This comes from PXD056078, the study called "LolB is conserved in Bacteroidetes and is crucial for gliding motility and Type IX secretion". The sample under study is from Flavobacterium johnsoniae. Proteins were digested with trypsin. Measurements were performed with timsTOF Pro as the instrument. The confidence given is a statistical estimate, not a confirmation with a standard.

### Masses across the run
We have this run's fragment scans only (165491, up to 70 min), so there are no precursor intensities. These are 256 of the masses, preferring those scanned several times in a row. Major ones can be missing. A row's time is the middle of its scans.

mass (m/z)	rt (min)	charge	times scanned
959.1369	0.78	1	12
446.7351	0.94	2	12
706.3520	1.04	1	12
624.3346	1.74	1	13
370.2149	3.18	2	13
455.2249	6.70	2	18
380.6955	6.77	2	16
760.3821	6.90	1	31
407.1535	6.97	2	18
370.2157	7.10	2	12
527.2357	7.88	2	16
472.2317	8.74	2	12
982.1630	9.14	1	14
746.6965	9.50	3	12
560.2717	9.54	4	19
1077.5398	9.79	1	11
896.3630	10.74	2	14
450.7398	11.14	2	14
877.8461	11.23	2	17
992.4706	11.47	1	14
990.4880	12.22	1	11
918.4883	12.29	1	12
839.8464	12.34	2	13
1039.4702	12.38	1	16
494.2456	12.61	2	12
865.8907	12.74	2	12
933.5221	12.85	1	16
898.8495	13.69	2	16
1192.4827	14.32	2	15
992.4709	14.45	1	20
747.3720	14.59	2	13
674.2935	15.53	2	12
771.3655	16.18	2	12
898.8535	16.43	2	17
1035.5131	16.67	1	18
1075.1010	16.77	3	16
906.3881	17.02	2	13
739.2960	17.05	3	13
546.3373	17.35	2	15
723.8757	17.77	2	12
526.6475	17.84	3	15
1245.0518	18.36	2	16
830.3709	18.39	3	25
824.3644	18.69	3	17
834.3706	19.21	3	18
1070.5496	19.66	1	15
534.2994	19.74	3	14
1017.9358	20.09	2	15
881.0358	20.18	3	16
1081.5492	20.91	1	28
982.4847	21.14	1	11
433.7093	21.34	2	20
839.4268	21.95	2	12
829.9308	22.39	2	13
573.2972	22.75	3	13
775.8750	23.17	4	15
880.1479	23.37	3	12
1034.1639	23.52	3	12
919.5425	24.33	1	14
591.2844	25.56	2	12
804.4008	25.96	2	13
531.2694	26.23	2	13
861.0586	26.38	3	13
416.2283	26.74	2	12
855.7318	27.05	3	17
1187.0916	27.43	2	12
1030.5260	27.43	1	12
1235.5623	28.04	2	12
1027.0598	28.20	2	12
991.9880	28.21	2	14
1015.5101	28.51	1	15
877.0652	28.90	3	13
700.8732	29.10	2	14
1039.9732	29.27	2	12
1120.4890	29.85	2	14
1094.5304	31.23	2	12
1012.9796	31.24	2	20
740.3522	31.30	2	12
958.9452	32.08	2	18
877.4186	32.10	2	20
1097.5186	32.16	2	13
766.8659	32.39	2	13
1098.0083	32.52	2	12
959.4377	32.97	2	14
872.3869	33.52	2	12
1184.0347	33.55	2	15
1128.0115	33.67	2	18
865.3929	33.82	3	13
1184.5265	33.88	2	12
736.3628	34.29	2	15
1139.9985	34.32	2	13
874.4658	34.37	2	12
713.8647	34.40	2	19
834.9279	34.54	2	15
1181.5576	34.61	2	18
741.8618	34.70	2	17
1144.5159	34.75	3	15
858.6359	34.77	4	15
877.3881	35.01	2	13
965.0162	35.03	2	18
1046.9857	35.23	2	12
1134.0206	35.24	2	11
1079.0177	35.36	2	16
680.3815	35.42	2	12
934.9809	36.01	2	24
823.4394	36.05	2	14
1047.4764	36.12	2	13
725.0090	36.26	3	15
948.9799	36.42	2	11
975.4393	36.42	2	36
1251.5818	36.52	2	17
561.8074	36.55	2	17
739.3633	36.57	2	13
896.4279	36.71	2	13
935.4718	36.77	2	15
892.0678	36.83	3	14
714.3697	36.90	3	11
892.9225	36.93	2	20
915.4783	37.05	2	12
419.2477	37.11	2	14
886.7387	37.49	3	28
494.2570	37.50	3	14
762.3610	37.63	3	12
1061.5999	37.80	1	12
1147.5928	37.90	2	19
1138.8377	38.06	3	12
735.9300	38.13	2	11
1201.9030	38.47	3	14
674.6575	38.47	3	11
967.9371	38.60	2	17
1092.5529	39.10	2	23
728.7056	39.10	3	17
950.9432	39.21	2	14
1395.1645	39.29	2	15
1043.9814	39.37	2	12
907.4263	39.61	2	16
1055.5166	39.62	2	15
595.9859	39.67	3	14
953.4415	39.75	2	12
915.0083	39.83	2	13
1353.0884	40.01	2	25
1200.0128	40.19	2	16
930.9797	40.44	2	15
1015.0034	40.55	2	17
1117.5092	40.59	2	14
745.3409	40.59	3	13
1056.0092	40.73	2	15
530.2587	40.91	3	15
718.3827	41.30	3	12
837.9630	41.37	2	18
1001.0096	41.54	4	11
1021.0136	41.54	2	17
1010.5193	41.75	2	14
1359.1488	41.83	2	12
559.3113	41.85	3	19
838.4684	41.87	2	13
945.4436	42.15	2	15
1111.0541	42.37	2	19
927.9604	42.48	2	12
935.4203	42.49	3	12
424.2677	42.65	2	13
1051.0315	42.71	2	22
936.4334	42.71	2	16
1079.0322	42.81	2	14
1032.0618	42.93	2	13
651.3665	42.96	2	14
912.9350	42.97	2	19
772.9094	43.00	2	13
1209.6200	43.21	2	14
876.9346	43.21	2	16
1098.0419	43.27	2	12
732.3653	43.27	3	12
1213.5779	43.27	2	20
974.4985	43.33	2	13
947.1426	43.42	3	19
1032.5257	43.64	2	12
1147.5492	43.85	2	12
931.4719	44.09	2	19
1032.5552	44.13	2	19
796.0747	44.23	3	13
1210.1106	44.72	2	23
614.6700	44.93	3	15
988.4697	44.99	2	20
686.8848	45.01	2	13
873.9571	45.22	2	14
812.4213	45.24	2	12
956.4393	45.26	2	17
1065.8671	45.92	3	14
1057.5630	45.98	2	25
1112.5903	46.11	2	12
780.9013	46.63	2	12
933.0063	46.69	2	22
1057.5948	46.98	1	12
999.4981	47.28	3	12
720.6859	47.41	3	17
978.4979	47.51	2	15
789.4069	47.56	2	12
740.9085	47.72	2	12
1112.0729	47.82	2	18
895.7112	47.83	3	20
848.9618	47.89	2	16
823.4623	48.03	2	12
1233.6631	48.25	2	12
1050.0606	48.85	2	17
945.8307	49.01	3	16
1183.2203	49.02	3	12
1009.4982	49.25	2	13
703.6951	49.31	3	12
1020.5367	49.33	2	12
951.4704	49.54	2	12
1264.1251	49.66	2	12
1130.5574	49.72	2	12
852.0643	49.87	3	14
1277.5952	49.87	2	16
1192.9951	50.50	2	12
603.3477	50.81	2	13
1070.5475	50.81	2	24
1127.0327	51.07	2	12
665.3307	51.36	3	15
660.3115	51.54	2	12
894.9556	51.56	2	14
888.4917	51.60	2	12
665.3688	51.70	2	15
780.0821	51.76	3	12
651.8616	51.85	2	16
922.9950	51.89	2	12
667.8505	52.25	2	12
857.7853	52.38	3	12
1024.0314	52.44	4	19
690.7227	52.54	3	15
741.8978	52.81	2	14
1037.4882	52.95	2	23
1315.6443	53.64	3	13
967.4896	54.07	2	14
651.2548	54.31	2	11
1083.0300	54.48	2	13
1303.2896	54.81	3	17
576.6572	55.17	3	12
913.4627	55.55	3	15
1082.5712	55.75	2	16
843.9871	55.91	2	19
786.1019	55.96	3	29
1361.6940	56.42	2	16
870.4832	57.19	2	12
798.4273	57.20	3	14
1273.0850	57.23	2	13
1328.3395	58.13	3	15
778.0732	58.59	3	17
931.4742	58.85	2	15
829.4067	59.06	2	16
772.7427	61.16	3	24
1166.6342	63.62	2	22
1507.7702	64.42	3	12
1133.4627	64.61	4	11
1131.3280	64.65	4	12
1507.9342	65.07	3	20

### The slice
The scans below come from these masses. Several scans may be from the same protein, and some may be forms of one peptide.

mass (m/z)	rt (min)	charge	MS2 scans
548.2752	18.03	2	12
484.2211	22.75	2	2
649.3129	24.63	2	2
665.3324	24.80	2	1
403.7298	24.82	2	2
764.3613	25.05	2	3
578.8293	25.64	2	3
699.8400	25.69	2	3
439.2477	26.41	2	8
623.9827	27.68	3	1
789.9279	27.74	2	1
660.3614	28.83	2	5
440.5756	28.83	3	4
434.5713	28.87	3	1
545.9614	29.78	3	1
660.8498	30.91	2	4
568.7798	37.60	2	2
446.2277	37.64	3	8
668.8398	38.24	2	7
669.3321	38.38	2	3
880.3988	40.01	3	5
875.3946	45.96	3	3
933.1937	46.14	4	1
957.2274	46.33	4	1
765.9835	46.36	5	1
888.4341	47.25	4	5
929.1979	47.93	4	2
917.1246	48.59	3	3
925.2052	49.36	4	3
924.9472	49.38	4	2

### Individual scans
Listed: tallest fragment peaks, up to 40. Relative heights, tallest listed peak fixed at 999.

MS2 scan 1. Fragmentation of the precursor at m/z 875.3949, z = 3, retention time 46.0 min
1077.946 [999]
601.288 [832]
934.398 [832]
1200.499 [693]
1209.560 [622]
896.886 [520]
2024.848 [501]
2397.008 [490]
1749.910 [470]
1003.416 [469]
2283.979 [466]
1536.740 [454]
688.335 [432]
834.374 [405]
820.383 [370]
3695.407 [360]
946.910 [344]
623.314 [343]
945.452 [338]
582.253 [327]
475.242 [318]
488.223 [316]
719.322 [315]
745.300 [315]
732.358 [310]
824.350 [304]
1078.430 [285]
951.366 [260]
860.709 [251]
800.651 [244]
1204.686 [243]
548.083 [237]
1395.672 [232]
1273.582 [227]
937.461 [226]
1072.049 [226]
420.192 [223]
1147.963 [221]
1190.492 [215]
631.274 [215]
Marked peaks: 475.242 -> y3, 719.322 -> y5, 934.398 -> y7, 946.910 -> y15(2+), 1077.946 -> y17(2+), 2283.979 -> y18, 1003.416 -> y16-H2O(2+), 1190.492 -> y19-H2O(2+)
Interpretation: ILNEMMTYADTMYINTN[+0.9840]EHYR
ID confidence: moderate, 65%
Runners-up: ILNEMMTYADTMYIN[+0.9840]TNEHYR (very low, 10%)
These differ only in where the modification sits.

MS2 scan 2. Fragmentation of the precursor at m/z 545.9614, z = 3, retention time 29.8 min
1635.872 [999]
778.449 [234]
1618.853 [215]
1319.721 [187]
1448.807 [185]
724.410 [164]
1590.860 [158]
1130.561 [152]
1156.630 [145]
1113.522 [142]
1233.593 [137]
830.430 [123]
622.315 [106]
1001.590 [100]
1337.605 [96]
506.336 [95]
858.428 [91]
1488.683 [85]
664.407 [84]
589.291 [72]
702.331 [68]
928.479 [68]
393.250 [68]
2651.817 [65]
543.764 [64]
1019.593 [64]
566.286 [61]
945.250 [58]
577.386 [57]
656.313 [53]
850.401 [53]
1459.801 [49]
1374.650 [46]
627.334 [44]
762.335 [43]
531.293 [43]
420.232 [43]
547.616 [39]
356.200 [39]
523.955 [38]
Marked peaks: 393.250 -> y3, 506.336 -> y4, 664.407 -> y6, 778.449 -> y7, 1019.593 -> y9, 1156.630 -> y10, 1319.721 -> y11, 724.410 -> y12(2+), 858.428 -> b6, 1130.561 -> b9, 622.315 -> b10(2+), 1001.590 -> y9-H2O, 1113.522 -> b9-NH3, 1635.872 -> prec
Interpretation: [+57.0215]-MKYHQINSALFVK
ID confidence: low, 50%
Runners-up: MK[+57.0215]YHQINSALFVK (very low, 20%); M[+57.0215]KYHQINSALFVK (very low, 15%)
These differ only in where the modification sits.

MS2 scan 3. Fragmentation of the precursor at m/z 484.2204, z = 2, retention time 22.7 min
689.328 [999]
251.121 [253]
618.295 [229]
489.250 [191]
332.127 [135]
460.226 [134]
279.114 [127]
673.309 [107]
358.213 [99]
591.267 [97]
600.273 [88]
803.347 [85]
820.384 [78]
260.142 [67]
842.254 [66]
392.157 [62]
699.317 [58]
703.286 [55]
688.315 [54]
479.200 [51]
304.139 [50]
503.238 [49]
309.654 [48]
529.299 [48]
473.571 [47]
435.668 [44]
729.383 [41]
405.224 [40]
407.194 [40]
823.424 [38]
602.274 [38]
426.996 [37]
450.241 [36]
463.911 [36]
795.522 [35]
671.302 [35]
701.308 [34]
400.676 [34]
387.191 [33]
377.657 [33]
Marked peaks: 358.213 -> y3, 489.250 -> y4, 618.295 -> y5, 309.654 -> y5(2+), 689.328 -> y6, 820.384 -> y7, 279.114 -> b2, 479.200 -> b4, 600.273 -> y5-H2O, 803.347 -> y7-NH3, 251.121 -> a2, 332.127 -> MAE internal, 460.226 -> AEMK internal
Interpretation: FMAEMKPN
ID confidence: very high, 98%

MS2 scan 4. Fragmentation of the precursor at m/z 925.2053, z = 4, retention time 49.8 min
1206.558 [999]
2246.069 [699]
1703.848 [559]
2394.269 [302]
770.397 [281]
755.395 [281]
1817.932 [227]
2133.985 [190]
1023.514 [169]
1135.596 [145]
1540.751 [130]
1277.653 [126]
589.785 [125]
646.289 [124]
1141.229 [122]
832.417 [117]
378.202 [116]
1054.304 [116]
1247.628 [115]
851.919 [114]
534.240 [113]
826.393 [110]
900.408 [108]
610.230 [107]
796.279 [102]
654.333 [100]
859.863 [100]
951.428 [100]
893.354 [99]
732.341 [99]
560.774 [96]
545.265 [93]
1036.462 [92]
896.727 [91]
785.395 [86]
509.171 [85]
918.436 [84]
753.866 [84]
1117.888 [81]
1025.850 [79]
Marked peaks: 755.395 -> y6, 378.202 -> y6(2+), 770.397 -> y14(2+), 851.919 -> y15(2+), 2246.069 -> y20, 610.230 -> b5, 1036.462 -> b9, 1206.558 -> b11
Interpretation: FMAEMKPNSVAVFNSNDIYPISADSTLPFAQHR
ID confidence: low, 60%

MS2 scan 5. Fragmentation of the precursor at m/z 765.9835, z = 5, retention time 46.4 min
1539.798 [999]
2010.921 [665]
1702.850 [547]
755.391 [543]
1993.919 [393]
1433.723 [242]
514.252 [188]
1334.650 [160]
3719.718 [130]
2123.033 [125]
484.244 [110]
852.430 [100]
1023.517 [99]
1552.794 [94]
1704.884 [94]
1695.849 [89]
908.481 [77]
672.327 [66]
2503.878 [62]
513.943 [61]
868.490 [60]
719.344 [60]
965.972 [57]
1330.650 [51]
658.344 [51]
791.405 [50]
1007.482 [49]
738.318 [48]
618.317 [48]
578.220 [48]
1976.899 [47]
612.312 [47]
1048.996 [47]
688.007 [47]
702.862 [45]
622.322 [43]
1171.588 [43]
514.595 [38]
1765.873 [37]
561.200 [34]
Marked peaks: 658.344 -> y5, 755.391 -> y6, 868.490 -> y7, 1171.588 -> y10, 1539.798 -> y14, 513.943 -> y14(3+), 1702.850 -> y15, 908.481 -> y16(2+), 965.972 -> y17(2+), 738.318 -> b6, 1334.650 -> b12, 1433.723 -> b13, 2010.921 -> b18, 1993.919 -> b18-NH3
Interpretation: KFMAEMKPNSVAVFNSNDIYPISADSTLPFAQHR
ID confidence: high, 90%

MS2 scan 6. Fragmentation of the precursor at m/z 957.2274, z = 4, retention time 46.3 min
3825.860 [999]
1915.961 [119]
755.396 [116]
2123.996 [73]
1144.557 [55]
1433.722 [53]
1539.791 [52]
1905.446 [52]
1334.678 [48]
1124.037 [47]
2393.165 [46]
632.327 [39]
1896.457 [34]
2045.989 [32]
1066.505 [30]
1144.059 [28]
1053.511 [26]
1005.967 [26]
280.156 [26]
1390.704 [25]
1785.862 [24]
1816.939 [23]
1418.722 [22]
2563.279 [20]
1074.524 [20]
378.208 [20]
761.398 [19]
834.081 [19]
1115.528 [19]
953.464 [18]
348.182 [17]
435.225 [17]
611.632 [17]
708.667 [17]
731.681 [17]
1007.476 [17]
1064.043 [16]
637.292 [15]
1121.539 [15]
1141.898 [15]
The same neutral mass as scan 5, in a different charge state and at about the same time. Shared peaks include that scan's b12, b13, y6 and y14.
Marked peaks: 755.396 -> y6, 378.208 -> y6(2+), 1539.791 -> y14, 1066.505 -> y19(2+), 2393.165 -> y21, 2563.279 -> y23, 632.327 -> b11(2+), 1334.678 -> b12, 1433.722 -> b13, 1005.967 -> b18(2+), 2123.996 -> b19, 708.667 -> b19(3+), 1144.059 -> b20(2+), 761.398 -> y14-H2O(2+), 1053.511 -> b19-H2O(2+), 3825.860 -> prec, 1144.557 -> b20(2+) M+1
Interpretation: KFMAEMKPNSVAVFNSNDIYPISADSTLPFAQHR
ID confidence: low, 60%

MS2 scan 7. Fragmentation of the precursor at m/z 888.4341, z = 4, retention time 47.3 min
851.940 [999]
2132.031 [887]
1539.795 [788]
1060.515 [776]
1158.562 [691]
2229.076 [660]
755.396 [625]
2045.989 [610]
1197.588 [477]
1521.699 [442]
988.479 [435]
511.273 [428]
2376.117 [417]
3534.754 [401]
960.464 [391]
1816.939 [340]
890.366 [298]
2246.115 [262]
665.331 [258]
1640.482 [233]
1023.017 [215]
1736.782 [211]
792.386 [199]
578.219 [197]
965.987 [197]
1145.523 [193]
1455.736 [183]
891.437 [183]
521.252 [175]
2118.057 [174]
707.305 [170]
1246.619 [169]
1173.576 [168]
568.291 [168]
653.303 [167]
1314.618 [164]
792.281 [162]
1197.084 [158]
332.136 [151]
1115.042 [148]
Compared with scan 5, the neutral mass is about 275.17 Da lighter. The peaks in common include scan 5's y6, y14 and y17(2+). Shifted by that mass: that scan's b13 to 1158.562 (b11 here).
Marked peaks: 511.273 -> y4, 755.396 -> y6, 665.331 -> y12(2+), 1539.795 -> y14, 851.940 -> y15(2+), 568.291 -> y15(3+), 965.987 -> y17(2+), 1023.017 -> y18(2+), 2132.031 -> y19, 2246.115 -> y20, 1197.084 -> y21(2+), 1246.619 -> y22(2+), 1158.562 -> b11, 2229.076 -> y20-NH3, 1115.042 -> y20-NH3(2+), 2376.117 -> y21-NH3, 521.252 -> b10-H2O(2+)
Interpretation: MAEMKPNSVAVFNSNDIYPISADSTLPFAQHR
ID confidence: high, 90%

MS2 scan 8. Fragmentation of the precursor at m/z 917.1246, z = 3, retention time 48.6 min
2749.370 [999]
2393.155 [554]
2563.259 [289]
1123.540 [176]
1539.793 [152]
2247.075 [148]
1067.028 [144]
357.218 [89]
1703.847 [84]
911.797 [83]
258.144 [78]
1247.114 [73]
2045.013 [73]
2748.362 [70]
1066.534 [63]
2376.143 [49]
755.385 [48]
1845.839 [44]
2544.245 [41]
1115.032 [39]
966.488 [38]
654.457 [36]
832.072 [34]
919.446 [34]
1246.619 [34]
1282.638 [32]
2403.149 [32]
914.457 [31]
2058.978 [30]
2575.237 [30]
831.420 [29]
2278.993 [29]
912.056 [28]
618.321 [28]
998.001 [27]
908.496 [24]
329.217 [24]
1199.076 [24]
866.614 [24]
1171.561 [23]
Against scan 7, the neutral mass is about 801.36 Da lighter. The peaks in common include that scan's y6, y14 and y22(2+).
Marked peaks: 755.385 -> y6, 1539.793 -> y14, 2045.013 -> y18, 1066.534 -> y19(2+), 1123.540 -> y20(2+), 2393.155 -> y21, 1246.619 -> y22(2+), 2563.259 -> y23, 258.144 -> b3, 357.218 -> b4, 618.321 -> b6, 2575.237 -> b24, 1115.032 -> y20-NH3(2+), 2376.143 -> y21-NH3, 329.217 -> a4, 2749.370 -> prec, 1067.028 -> y19(2+) M+1, 1247.114 -> y22(2+) M+1
Interpretation: SVAVFNSNDIYPISADSTLPFAQHR
ID confidence: high, 90%

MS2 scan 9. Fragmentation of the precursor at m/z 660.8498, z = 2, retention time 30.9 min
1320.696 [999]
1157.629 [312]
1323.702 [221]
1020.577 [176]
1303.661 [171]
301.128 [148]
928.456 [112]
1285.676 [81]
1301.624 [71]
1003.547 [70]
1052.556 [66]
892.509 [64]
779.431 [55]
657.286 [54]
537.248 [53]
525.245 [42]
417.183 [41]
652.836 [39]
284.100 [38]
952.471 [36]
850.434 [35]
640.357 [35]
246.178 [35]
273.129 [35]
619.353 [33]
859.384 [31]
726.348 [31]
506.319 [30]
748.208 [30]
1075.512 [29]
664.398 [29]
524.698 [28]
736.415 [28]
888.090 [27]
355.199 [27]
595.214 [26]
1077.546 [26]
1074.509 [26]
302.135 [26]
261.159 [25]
Marked peaks: 246.178 -> y2, 664.398 -> y6, 779.431 -> y7, 892.509 -> y8, 1020.577 -> y9, 1157.629 -> y10, 301.128 -> b2, 657.286 -> b5, 928.456 -> b8, 1075.512 -> b9, 1003.547 -> y9-NH3, 525.245 -> b4-NH3, 273.129 -> a2, 1320.696 -> prec
Interpretation: YHQIN[+0.9840]SALFVK
ID confidence: very high, 99%

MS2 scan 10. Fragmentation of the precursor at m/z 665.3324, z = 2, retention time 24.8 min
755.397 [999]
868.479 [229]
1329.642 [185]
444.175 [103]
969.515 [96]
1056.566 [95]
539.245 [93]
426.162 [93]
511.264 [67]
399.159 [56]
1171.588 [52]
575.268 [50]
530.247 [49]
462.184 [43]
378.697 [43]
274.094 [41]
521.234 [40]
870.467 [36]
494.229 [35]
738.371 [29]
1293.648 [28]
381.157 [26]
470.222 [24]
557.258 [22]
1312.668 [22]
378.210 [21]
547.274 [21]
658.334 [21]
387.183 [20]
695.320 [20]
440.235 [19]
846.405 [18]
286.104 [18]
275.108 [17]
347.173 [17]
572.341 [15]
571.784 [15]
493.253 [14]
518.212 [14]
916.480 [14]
Relative to scan 5, this peptide measures about 2496.23 Da lighter. Shared peaks include scan 5's y5, y6, y7 and y10.
Marked peaks: 440.235 -> y3, 511.264 -> y4, 658.334 -> y5, 755.397 -> y6, 868.479 -> y7, 969.515 -> y8, 1056.566 -> y9, 1171.588 -> y10, 462.184 -> b5, 575.268 -> b6, 738.371 -> y6-NH3, 444.175 -> b5-H2O, 557.258 -> b6-H2O, 547.274 -> a6, 347.173 -> FAQ internal
Interpretation: SADSTLPFAQHR
ID confidence: very high, 99%

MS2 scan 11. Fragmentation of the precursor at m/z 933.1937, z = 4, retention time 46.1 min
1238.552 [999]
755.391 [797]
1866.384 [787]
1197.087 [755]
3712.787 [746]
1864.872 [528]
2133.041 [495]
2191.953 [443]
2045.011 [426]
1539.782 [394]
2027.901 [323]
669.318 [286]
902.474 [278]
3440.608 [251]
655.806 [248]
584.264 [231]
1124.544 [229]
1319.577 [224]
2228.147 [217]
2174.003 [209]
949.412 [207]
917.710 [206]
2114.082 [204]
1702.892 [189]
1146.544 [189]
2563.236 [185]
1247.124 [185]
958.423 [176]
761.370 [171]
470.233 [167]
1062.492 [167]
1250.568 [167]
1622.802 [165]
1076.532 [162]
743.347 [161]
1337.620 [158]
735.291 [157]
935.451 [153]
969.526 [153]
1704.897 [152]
Relative to scan 7, the neutral mass is about 179.04 Da heavier. The peaks in common include that scan's y6, y14 and y21(2+). Moved by the same mass: scan 7's b11 to 1337.620 (b12 here).
Marked peaks: 755.391 -> y6, 969.526 -> y8, 1539.782 -> y14, 2045.011 -> y18, 1197.087 -> y21(2+), 2563.236 -> y23, 584.264 -> b10(2+), 1238.552 -> b11, 1337.620 -> b12, 669.318 -> b12(2+), 2027.901 -> b18, 949.412 -> b17-NH3(2+)
Interpretation: FM[+15.9949]AEM[+15.9949]KPNSVAVFNSNDIYPISADSTLPFAQHR
ID confidence: high, 90%

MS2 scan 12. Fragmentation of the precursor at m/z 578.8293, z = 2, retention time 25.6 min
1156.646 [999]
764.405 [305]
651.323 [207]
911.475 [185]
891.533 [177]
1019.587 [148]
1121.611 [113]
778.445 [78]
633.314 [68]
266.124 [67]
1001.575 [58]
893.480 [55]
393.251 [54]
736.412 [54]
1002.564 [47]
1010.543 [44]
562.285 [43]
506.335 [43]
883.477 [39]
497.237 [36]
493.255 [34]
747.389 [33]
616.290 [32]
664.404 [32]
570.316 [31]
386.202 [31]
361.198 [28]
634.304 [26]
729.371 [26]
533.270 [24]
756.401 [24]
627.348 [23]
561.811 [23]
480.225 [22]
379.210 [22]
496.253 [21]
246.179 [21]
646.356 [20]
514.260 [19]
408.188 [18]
Relative to scan 9, the neutral mass is about 164.04 Da lighter. The peaks in common include scan 9's y2 and y6. Moved by the same mass: scan 9's b5 to 493.255 (b4 here), b8 to 764.405 (b7 here), b9 to 911.475 (b8 here).
Marked peaks: 246.179 -> y2, 393.251 -> y3, 506.335 -> y4, 664.404 -> y6, 778.445 -> y7, 891.533 -> y8, 1019.587 -> y9, 266.124 -> b2, 379.210 -> b3, 493.255 -> b4, 651.323 -> b6, 764.405 -> b7, 911.475 -> b8, 1010.543 -> b9, 1001.575 -> y9-H2O, 1002.564 -> y9-NH3, 361.198 -> b3-H2O, 633.314 -> b6-H2O, 736.412 -> a7, 883.477 -> a8, 570.316 -> prec-NH3(2+), 1156.646 -> prec, 386.202 -> INSA internal
Interpretation: HQINSALFVK
ID confidence: very high, 99%

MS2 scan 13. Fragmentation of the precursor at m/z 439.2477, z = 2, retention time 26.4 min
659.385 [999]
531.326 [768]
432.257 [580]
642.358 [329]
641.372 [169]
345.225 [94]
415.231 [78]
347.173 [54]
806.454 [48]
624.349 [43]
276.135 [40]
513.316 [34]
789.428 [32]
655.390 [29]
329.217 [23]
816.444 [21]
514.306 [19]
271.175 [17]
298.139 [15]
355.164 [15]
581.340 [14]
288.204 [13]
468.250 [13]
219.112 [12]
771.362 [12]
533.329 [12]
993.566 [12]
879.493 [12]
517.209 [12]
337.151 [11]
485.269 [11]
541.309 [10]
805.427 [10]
Marked peaks: 288.204 -> y2, 345.225 -> y3, 432.257 -> y4, 531.326 -> y5, 659.385 -> y6, 806.454 -> y7, 219.112 -> b2, 347.173 -> b3, 271.175 -> y2-NH3, 415.231 -> y4-NH3, 513.316 -> y5-H2O, 641.372 -> y6-H2O, 642.358 -> y6-NH3, 789.428 -> y7-NH3, 276.135 -> FQ internal
Interpretation: AFQVSGIR
ID confidence: very high, 99%

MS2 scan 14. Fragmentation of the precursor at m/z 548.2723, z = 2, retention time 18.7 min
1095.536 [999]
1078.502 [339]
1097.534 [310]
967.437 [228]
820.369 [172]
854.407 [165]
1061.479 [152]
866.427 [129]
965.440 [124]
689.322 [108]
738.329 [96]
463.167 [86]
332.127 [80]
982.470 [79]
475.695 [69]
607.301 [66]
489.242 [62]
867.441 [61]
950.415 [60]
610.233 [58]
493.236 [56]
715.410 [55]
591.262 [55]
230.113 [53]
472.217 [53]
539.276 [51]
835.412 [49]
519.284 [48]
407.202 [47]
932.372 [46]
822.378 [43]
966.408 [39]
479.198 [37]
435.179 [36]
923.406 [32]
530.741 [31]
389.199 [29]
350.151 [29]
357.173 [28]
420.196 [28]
Relative to scan 3, this peptide measures about 128.10 Da heavier. The peaks in common include scan 3's y4, y6 and y7.
Marked peaks: 230.113 -> y2, 489.242 -> y4, 689.322 -> y6, 820.369 -> y7, 967.437 -> y8, 738.329 -> b6, 866.427 -> b7, 472.217 -> y4-NH3, 950.415 -> y8-NH3, 389.199 -> b3-H2O, 1095.536 -> prec, 332.127 -> MAE internal, 350.151 -> FMA internal, 463.167 -> MAEM internal, 479.198 -> FMAE internal
Interpretation: KFMAEMKPN
ID confidence: very high, 99%

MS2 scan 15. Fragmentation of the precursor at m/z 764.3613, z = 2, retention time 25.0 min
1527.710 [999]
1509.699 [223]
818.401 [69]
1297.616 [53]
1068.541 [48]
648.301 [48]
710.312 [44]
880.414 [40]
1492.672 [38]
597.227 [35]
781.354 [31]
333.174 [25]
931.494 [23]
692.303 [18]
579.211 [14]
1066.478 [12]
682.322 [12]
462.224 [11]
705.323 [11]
Marked peaks: 333.174 -> y3, 462.224 -> y4, 648.301 -> y5, 818.401 -> y7, 931.494 -> y8, 1068.541 -> y9, 1297.616 -> y11, 597.227 -> b5, 710.312 -> b6, 781.354 -> b7, 880.414 -> b8, 1066.478 -> b9, 579.211 -> b5-H2O, 692.303 -> b6-H2O, 1527.710 -> prec
Interpretation: ETNDHIAVWEGEK
ID confidence: very high, 99%

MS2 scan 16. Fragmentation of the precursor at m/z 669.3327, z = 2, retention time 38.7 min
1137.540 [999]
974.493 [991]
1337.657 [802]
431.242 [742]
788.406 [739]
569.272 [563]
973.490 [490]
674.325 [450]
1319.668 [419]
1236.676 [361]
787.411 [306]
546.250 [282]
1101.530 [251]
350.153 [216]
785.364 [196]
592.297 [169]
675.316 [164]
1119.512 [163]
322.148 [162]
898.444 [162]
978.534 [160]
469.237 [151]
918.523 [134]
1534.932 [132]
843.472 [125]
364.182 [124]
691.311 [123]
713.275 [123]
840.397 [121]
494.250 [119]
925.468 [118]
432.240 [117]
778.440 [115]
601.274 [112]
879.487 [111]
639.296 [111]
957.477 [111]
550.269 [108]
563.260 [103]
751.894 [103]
Marked peaks: 431.242 -> y3, 675.316 -> y5, 788.406 -> y6, 1137.540 -> y8, 569.272 -> y8(2+), 364.182 -> b3, 550.269 -> b4, 1119.512 -> y8-H2O, 1337.657 -> prec
Interpretation: TVYWLQ[+0.9840]DFHK
ID confidence: high, 95%

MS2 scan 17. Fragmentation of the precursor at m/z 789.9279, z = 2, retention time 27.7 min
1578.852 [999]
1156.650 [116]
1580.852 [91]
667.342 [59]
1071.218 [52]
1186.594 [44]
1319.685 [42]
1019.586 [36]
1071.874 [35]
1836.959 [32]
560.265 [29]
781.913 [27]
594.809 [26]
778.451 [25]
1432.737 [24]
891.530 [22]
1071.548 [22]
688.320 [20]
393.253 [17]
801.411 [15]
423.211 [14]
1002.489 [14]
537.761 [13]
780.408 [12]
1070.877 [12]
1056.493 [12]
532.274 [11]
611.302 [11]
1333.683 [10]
Against scan 12, this peptide measures about 422.20 Da heavier. Shared peaks include that scan's y3, y7, y8 and y9. Shifted by that mass: that scan's b2 to 688.320 (b5 here), b3 to 801.411 (b6 here), b7 to 1186.594 (b10 here), b8 to 1333.683 (b11 here), b9 to 1432.737 (b12 here).
Marked peaks: 393.253 -> y3, 778.451 -> y7, 891.530 -> y8, 1019.586 -> y9, 1156.650 -> y10, 1319.685 -> y11, 423.211 -> b3, 560.265 -> b4, 688.320 -> b5, 801.411 -> b6, 1002.489 -> b8, 1186.594 -> b10, 1333.683 -> b11, 667.342 -> b11(2+), 1432.737 -> b12, 1056.493 -> b9-NH3, 532.274 -> a4, 1578.852 -> prec
Interpretation: MKYHQINSALFVK
ID confidence: very high, 99%

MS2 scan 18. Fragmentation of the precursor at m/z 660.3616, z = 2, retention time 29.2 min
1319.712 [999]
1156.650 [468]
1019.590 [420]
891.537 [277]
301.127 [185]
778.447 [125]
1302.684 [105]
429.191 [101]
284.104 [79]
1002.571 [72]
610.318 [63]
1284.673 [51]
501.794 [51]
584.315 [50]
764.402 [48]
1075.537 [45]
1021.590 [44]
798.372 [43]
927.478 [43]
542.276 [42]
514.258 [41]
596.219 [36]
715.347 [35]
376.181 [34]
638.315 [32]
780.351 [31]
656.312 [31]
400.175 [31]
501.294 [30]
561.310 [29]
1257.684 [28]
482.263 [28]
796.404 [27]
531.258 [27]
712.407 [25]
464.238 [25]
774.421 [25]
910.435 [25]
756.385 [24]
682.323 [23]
Relative to scan 9, the neutral mass is about 0.98 Da lighter. Recurring here: that scan's b2. Moved by the same mass: that scan's b5 to 656.312, b8 to 927.478, y7 to 778.447, y8 to 891.537, y9 to 1019.590.
Marked peaks: 778.447 -> y7, 891.537 -> y8, 1019.590 -> y9, 1156.650 -> y10, 301.127 -> b2, 429.191 -> b3, 542.276 -> b4, 656.312 -> b5, 927.478 -> b8, 464.238 -> b8(2+), 1002.571 -> y9-NH3, 501.294 -> y9-H2O(2+), 501.794 -> y9-NH3(2+), 638.315 -> b5-H2O, 910.435 -> b8-NH3, 1319.712 -> prec
Interpretation: YHQINSALFVK
ID confidence: very high, 99%

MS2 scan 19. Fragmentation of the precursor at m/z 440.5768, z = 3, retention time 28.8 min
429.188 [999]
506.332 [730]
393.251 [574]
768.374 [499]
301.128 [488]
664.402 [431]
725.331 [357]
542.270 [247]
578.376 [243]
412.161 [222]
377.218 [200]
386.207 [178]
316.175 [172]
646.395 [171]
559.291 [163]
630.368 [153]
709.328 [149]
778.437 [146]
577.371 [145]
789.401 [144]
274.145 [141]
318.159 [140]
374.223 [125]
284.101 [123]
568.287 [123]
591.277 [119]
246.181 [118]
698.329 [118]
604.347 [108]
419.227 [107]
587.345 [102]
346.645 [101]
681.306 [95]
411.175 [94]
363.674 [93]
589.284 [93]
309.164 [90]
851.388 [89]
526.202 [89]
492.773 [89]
The same neutral mass as scan 18, in a different charge state and at about the same time. Shared peaks include that scan's b2, b3, b4 and y7.
Marked peaks: 246.181 -> y2, 393.251 -> y3, 506.332 -> y4, 577.371 -> y5, 664.402 -> y6, 778.437 -> y7, 301.128 -> b2, 429.188 -> b3, 542.270 -> b4, 646.395 -> y6-H2O, 411.175 -> b3-H2O, 412.161 -> b3-NH3, 725.331 -> b6-H2O, 419.227 -> SALF internal
Interpretation: YHQINSALFVK
ID confidence: very high, 99%

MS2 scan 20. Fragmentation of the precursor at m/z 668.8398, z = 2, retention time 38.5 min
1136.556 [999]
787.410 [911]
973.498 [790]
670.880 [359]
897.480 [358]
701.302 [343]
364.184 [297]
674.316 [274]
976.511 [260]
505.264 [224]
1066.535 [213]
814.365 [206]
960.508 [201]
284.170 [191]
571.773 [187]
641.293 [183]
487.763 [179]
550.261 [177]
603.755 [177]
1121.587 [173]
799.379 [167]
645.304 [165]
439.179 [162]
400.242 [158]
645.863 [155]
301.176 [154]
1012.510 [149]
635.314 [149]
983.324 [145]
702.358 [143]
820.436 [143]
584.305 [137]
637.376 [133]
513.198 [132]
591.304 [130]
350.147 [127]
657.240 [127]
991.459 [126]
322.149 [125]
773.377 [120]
Relative to scan 16, this peptide measures about 0.99 Da lighter. Recurring here: scan 16's b3 and b4. Moved by the same mass: scan 16's y5 to 674.316, y6 to 787.410, y8 to 1136.556.
Marked peaks: 284.170 -> y2, 674.316 -> y5, 787.410 -> y6, 973.498 -> y7, 1136.556 -> y8, 364.184 -> b3, 550.261 -> b4
Interpretation: TVYWLQDFHK
ID confidence: very high, 99%

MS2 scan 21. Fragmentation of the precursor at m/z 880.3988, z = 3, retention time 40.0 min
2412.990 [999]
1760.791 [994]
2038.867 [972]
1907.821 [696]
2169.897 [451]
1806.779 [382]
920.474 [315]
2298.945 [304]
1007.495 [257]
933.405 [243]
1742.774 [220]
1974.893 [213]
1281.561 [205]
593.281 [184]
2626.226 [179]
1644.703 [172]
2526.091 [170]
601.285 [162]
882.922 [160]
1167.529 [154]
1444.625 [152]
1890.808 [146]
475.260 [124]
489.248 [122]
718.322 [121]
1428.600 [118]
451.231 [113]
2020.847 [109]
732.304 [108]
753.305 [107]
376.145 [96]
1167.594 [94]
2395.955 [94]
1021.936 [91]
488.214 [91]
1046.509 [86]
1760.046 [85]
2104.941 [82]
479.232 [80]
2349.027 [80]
Marked peaks: 718.322 -> y5, 933.405 -> y7, 1046.509 -> y8, 1806.779 -> y14, 1907.821 -> y15, 2038.867 -> y16, 2169.897 -> y17, 2298.945 -> y18, 2412.990 -> y19, 2526.091 -> y20, 1742.774 -> y14-CH4SO, 1890.808 -> y15-NH3, 2020.847 -> y16-H2O, 2395.955 -> y19-NH3, 488.214 -> LNEM internal
Interpretation: ILNEMMTYADTM[+15.9949]YINTNEHYR
ID confidence: very high, 98%
Probable second peptide in the scan: MLAYNC[+57.0215]SPSFNWAAK, 2+, precursor 880.40. Ions: 479.232 -> b4, 753.305 -> b6, 1007.495 -> y9, 1167.529 -> y10, 1281.561 -> y11, 1444.625 -> y12

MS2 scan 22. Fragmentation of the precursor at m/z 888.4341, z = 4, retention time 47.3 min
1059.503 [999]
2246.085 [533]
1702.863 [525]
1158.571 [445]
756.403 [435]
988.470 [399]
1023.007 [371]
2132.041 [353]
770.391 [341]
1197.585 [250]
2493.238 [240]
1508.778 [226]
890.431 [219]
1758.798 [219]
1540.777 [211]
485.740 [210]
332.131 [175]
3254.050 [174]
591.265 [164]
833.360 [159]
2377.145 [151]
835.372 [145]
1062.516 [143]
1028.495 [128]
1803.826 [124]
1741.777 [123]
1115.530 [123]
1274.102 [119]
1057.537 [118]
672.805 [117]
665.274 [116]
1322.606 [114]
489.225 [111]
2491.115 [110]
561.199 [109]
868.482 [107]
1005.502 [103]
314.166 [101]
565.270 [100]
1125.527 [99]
Same precursor as scan 7 and at about the same time. Shared peaks include scan 7's b11, y18(2+), y19 and y20.
Marked peaks: 868.482 -> y7, 770.391 -> y14(2+), 1702.863 -> y15, 1023.007 -> y18(2+), 2132.041 -> y19, 2246.085 -> y20, 332.131 -> b3, 591.265 -> b5, 988.470 -> b9, 1059.503 -> b10, 1158.571 -> b11, 1057.537 -> y19-H2O(2+)
Interpretation: MAEMKPNSVAVFNSNDIYPISADSTLPFAQHR
ID confidence: high, 90%

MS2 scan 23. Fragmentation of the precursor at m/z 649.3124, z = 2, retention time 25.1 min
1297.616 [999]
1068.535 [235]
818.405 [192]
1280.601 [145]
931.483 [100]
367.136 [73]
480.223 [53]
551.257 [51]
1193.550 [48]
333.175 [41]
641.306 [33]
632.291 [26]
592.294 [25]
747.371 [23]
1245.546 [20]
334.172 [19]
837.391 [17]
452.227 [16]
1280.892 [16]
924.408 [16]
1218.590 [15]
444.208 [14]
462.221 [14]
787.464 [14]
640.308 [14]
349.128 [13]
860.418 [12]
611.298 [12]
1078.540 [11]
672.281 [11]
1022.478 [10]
Compared with scan 15, this peptide measures about 230.10 Da lighter. The peaks in common include that scan's y3, y4, y7, y8 and y9. Moved by the same mass: scan 15's b5 to 367.136 (b3 here), b6 to 480.223 (b4 here), b7 to 551.257 (b5 here).
Marked peaks: 333.175 -> y3, 462.221 -> y4, 747.371 -> y6, 818.405 -> y7, 931.483 -> y8, 1068.535 -> y9, 592.294 -> y10(2+), 367.136 -> b3, 480.223 -> b4, 551.257 -> b5, 1022.478 -> b9, 444.208 -> y4-H2O, 349.128 -> b3-H2O, 452.227 -> a4, 640.308 -> prec-H2O(2+), 1297.616 -> prec
Interpretation: NDHIAVWEGEK
ID confidence: very high, 99%

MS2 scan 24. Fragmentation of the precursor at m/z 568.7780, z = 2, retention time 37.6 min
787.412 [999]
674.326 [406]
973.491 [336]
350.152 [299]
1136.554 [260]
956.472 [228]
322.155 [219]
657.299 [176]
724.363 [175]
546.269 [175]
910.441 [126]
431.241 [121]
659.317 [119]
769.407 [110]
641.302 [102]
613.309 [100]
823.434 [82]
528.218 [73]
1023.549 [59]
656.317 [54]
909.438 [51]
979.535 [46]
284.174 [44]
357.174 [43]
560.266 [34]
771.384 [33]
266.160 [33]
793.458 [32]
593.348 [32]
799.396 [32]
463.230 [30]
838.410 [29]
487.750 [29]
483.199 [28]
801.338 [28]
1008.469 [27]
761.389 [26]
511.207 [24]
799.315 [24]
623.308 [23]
Against scan 20, this peptide measures about 200.12 Da lighter. Recurring here: that scan's y2, y5, y6 and y7.
Marked peaks: 284.174 -> y2, 431.241 -> y3, 546.269 -> y4, 674.326 -> y5, 787.412 -> y6, 973.491 -> y7, 350.152 -> b2, 463.230 -> b3, 266.160 -> y2-H2O, 656.317 -> y5-H2O, 657.299 -> y5-NH3, 769.407 -> y6-H2O, 956.472 -> y7-NH3, 322.155 -> a2, 560.266 -> prec-NH3(2+), 1136.554 -> prec, 528.218 -> QDFH internal
Interpretation: YWLQDFHK
ID confidence: very high, 99%

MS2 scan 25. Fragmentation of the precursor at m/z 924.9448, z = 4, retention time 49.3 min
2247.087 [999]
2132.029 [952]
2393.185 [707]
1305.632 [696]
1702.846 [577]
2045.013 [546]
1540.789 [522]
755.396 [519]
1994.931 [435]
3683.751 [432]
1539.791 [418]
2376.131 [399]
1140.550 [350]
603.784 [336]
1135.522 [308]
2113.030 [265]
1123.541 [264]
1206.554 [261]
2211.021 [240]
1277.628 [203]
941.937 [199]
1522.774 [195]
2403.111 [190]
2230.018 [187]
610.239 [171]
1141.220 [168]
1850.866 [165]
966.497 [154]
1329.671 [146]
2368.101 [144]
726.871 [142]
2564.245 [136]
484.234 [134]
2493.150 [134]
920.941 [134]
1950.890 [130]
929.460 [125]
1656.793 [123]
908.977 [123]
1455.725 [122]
Marked peaks: none
Interpretation: unknown

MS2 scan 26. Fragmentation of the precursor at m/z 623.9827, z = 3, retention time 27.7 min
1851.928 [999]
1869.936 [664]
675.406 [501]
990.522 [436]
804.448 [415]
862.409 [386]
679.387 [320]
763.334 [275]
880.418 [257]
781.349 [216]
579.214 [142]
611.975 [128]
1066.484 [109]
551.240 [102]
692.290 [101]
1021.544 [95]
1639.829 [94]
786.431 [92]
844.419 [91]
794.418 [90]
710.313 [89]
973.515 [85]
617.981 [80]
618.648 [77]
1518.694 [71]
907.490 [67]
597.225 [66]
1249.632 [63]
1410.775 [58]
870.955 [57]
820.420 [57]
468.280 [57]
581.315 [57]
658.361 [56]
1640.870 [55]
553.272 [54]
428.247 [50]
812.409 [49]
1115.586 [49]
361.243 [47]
Compared with scan 15, the neutral mass is about 342.22 Da heavier. Shared peaks include scan 15's b5, b6, b7, b8 and b9. Shifted by that mass: that scan's y3 to 675.406 (y6 here), y4 to 804.448 (y7 here), y5 to 990.522 (y8 here), y9 to 1410.775 (y12 here), y11 to 1639.829 (y14 here).
Marked peaks: 361.243 -> y3, 675.406 -> y6, 804.448 -> y7, 990.522 -> y8, 1410.775 -> y12, 1639.829 -> y14, 820.420 -> y14(2+), 870.955 -> y15(2+), 597.225 -> b5, 710.313 -> b6, 781.349 -> b7, 880.418 -> b8, 1066.484 -> b9, 862.409 -> b15(2+), 786.431 -> y7-H2O, 973.515 -> y8-NH3, 579.214 -> b5-H2O, 692.290 -> b6-H2O, 763.334 -> b7-H2O, 617.981 -> prec-H2O(3+), 1869.936 -> prec, 428.247 -> GEKL internal
Interpretation: ETNDHIAVWEGEKLTK
ID confidence: very high, 99%

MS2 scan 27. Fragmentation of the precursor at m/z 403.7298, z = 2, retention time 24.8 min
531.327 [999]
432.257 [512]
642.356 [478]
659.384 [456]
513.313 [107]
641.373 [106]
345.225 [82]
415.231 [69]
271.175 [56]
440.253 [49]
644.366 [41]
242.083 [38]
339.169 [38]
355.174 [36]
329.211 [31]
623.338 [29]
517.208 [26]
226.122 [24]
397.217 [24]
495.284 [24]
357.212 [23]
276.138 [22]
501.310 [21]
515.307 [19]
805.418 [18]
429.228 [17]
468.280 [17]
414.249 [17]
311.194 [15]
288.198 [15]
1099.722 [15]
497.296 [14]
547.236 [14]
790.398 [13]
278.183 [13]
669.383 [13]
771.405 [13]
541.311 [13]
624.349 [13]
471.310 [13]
Relative to scan 13, the neutral mass is about 71.04 Da lighter. Shared peaks include scan 13's y3, y4, y5 and y6. Moved by the same mass: scan 13's b3 to 276.138 (b2 here).
Marked peaks: 345.225 -> y3, 432.257 -> y4, 531.327 -> y5, 659.384 -> y6, 276.138 -> b2, 271.175 -> y2-NH3, 414.249 -> y4-H2O, 415.231 -> y4-NH3, 513.313 -> y5-H2O, 641.373 -> y6-H2O, 642.356 -> y6-NH3, 357.212 -> VSGI internal
Interpretation: FQVSGIR
ID confidence: very high, 99%

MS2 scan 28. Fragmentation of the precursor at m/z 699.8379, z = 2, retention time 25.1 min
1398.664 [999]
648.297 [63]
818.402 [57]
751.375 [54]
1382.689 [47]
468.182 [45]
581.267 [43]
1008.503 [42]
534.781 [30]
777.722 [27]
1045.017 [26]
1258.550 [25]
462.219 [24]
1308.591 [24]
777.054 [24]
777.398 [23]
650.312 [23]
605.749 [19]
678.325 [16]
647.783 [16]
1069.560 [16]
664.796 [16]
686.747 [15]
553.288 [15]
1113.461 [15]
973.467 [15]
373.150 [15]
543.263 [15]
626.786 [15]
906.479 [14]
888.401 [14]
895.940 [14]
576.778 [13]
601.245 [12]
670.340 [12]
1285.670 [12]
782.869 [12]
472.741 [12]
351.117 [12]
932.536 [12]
Compared with scan 23, the neutral mass is about 101.05 Da heavier. The peaks in common include scan 23's y4 and y7. Moved by the same mass: that scan's b3 to 468.182 (b4 here), b4 to 581.267 (b5 here).
Marked peaks: 462.219 -> y4, 648.297 -> y5, 818.402 -> y7, 534.781 -> y9(2+), 468.182 -> b4, 581.267 -> b5, 751.375 -> b7, 626.786 -> b11(2+), 1398.664 -> prec
Interpretation: TNDHIAVWEGEK
ID confidence: very high, 99%

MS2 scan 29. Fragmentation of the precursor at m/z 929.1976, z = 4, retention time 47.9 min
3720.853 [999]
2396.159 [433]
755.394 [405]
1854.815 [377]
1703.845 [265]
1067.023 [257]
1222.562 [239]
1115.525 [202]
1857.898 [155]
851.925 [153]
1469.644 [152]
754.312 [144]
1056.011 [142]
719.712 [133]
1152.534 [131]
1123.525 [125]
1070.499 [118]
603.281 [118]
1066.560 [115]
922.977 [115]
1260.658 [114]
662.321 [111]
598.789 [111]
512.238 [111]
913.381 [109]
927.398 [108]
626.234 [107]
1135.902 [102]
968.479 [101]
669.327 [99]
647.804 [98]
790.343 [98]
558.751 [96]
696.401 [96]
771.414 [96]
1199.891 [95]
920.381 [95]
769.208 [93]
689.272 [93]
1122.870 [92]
Marked peaks: 755.394 -> y6, 851.925 -> y15(2+), 1123.525 -> y20(2+), 626.234 -> b5, 754.312 -> b6, 1222.562 -> b11, 603.281 -> b11-NH3(2+)
Interpretation: FMAEM[+15.9949]KPNSVAVFNSNDIYPISADSTLPFAQHR
ID confidence: very low, 35%
Runners-up: FM[+15.9949]AEMKPNSVAVFNSNDIYPISADSTLPFAQHR (very low, 25%)
These differ only in where the modification sits.

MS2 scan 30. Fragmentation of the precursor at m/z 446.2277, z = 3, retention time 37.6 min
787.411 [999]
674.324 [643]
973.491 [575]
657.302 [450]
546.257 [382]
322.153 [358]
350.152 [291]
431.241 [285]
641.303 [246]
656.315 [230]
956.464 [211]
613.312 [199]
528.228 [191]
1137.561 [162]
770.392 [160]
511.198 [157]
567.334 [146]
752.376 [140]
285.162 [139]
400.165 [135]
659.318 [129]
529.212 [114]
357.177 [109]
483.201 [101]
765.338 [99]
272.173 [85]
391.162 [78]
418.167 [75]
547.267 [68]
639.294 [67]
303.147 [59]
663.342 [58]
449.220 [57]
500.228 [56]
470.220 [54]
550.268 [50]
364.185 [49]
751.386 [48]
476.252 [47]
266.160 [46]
The same neutral mass as scan 20, at another charge. The peaks in common include scan 20's b3, b4, y5, y6 and y7.
Marked peaks: 431.241 -> y3, 546.257 -> y4, 674.324 -> y5, 787.411 -> y6, 973.491 -> y7, 364.185 -> b3, 550.268 -> b4, 663.342 -> b5, 266.160 -> y2-H2O, 656.315 -> y5-H2O, 657.302 -> y5-NH3, 770.392 -> y6-NH3, 956.464 -> y7-NH3, 322.153 -> YW-CO internal, 350.152 -> YW internal, 357.177 -> LQD internal, 391.162 -> QDF internal, 449.220 -> VYW internal
Interpretation: TVYWLQDFHK
ID confidence: very high, 99%

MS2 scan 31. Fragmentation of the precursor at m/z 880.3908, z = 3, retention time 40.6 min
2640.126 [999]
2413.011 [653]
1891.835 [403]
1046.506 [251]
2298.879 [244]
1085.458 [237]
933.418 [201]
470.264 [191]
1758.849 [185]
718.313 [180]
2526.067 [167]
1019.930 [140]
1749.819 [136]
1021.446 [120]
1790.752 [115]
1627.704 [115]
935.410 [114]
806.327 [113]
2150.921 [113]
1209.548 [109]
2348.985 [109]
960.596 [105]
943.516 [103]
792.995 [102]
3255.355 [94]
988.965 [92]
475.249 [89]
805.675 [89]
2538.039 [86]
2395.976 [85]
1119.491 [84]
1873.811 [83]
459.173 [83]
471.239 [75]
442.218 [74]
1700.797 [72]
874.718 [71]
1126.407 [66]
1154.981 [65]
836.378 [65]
Same precursor as scan 21. A modification may sit on another residue here, which would move the fragments between the two sites. The peaks in common include that scan's y5, y7, y8, y19 and y20.
Marked peaks: 475.249 -> y3, 718.313 -> y5, 933.418 -> y7, 1046.506 -> y8, 1209.548 -> y9, 1627.704 -> y13, 1790.752 -> y14, 1891.835 -> y15, 1019.930 -> y16(2+), 1085.458 -> y17(2+), 2413.011 -> y19, 2526.067 -> y20, 470.264 -> b4, 1873.811 -> y15-H2O, 2348.985 -> y19-CH4SO, 2395.976 -> y19-NH3, 874.718 -> prec-NH3(3+)
Interpretation: ILNEMM[+15.9949]TYADTMYINTNEHYR
ID confidence: high, 90%
Runners-up: ILNEMMTYADTM[+15.9949]YINTNEHYR (very low, 5%)
These differ only in where the modification sits.

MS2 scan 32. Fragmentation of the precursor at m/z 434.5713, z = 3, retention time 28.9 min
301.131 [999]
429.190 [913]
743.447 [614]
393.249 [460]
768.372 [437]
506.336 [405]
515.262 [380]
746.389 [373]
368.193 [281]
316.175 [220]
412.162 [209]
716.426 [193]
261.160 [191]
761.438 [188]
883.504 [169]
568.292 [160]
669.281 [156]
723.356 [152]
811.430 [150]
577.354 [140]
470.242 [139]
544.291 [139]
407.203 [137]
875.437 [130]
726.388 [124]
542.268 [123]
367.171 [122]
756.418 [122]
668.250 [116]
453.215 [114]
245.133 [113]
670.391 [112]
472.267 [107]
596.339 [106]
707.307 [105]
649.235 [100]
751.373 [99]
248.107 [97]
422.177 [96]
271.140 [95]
Compared with scan 19, this peptide measures about 18.02 Da lighter. Recurring here: that scan's b2, b3, y3 and y4.
Marked peaks: 393.249 -> y3, 506.336 -> y4, 301.131 -> b2, 429.190 -> b3, 412.162 -> b3-NH3, 368.193 -> INS[-18.0106]A internal
Interpretation: YHQINS[-18.0106]ALFVK
ID confidence: high, 85%

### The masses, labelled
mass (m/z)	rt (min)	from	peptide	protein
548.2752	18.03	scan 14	KFMAEMKPN	Xaa-Pro aminopeptidase (A0A1M5S5B0)
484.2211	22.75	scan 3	FMAEMKPN	Xaa-Pro aminopeptidase (A0A1M5S5B0)
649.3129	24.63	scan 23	NDHIAVWEGEK	Xaa-Pro aminopeptidase (A0A1M5S5B0)
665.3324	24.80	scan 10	SADSTLPFAQHR	Xaa-Pro aminopeptidase (A0A1M5S5B0)
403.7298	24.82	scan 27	FQVSGIR	Xaa-Pro aminopeptidase (A0A1M5S5B0)
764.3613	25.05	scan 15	ETNDHIAVWEGEK	Xaa-Pro aminopeptidase (A0A1M5S5B0)
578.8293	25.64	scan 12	HQINSALFVK	Xaa-Pro aminopeptidase (A0A1M5S5B0)
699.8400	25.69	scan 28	TNDHIAVWEGEK	Xaa-Pro aminopeptidase (A0A1M5S5B0)
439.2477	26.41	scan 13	AFQVSGIR	Xaa-Pro aminopeptidase (A0A1M5S5B0)
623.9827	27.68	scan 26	ETNDHIAVWEGEKLTK	Xaa-Pro aminopeptidase (A0A1M5S5B0)
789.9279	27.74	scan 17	MKYHQINSALFVK	Xaa-Pro aminopeptidase (A0A1M5S5B0)
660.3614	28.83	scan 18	YHQINSALFVK	Xaa-Pro aminopeptidase (A0A1M5S5B0)
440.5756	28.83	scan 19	YHQINSALFVK	Xaa-Pro aminopeptidase (A0A1M5S5B0)
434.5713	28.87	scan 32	YHQINS[-18.0106]ALFVK	Xaa-Pro aminopeptidase (A0A1M5S5B0)
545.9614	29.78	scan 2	[+57.0215]-MKYHQINSALFVK (site uncertain)	Xaa-Pro aminopeptidase (A0A1M5S5B0)
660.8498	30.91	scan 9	YHQIN[+0.9840]SALFVK	Xaa-Pro aminopeptidase (A0A1M5S5B0)
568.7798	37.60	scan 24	YWLQDFHK	Xaa-Pro aminopeptidase (A0A1M5S5B0)
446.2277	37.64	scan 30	TVYWLQDFHK	Xaa-Pro aminopeptidase (A0A1M5S5B0)
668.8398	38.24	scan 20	TVYWLQDFHK	Xaa-Pro aminopeptidase (A0A1M5S5B0)
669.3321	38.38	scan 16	TVYWLQ[+0.9840]DFHK	Xaa-Pro aminopeptidase (A0A1M5S5B0)
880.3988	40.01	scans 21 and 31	ILNEMMTYADTM[+15.9949]YINTNEHYR	Xaa-Pro aminopeptidase (A0A1M5S5B0)
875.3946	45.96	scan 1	ILNEMMTYADTMYINTN[+0.9840]EHYR (uncertain)	Xaa-Pro aminopeptidase (A0A1M5S5B0), if the peptide is right
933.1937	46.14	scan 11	FM[+15.9949]AEM[+15.9949]KPNSVAVFNSNDIYPISADSTLPFAQHR	Xaa-Pro aminopeptidase (A0A1M5S5B0)
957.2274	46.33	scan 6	KFMAEMKPNSVAVFNSNDIYPISADSTLPFAQHR (uncertain)	Xaa-Pro aminopeptidase (A0A1M5S5B0), if the peptide is right
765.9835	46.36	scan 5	KFMAEMKPNSVAVFNSNDIYPISADSTLPFAQHR	Xaa-Pro aminopeptidase (A0A1M5S5B0)
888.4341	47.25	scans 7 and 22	MAEMKPNSVAVFNSNDIYPISADSTLPFAQHR	Xaa-Pro aminopeptidase (A0A1M5S5B0)
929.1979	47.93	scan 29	FMAEM[+15.9949]KPNSVAVFNSNDIYPISADSTLPFAQHR (only a guess)	Xaa-Pro aminopeptidase (A0A1M5S5B0), if the peptide is right
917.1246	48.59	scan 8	SVAVFNSNDIYPISADSTLPFAQHR	Xaa-Pro aminopeptidase (A0A1M5S5B0)
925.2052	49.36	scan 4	FMAEMKPNSVAVFNSNDIYPISADSTLPFAQHR (uncertain)	Xaa-Pro aminopeptidase (A0A1M5S5B0), if the peptide is right
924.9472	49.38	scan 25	unknown	-

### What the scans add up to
- Scans 2, 3, 5, 7, 8, 9, 10, 11, 12, 13, 14, 15, 16, 17, 18, 19, 20, 21, 22, 23, 24, 26, 27, 28, 30, 31 and 32: 19 peptides of Xaa-Pro aminopeptidase (SAMN05444388_109128, A0A1M5S5B0). These scans cover residues 1-13, 17-50, 84-99 and 102-140 of its 430 residues. Scans 1, 4, 6 and 29 may belong here too.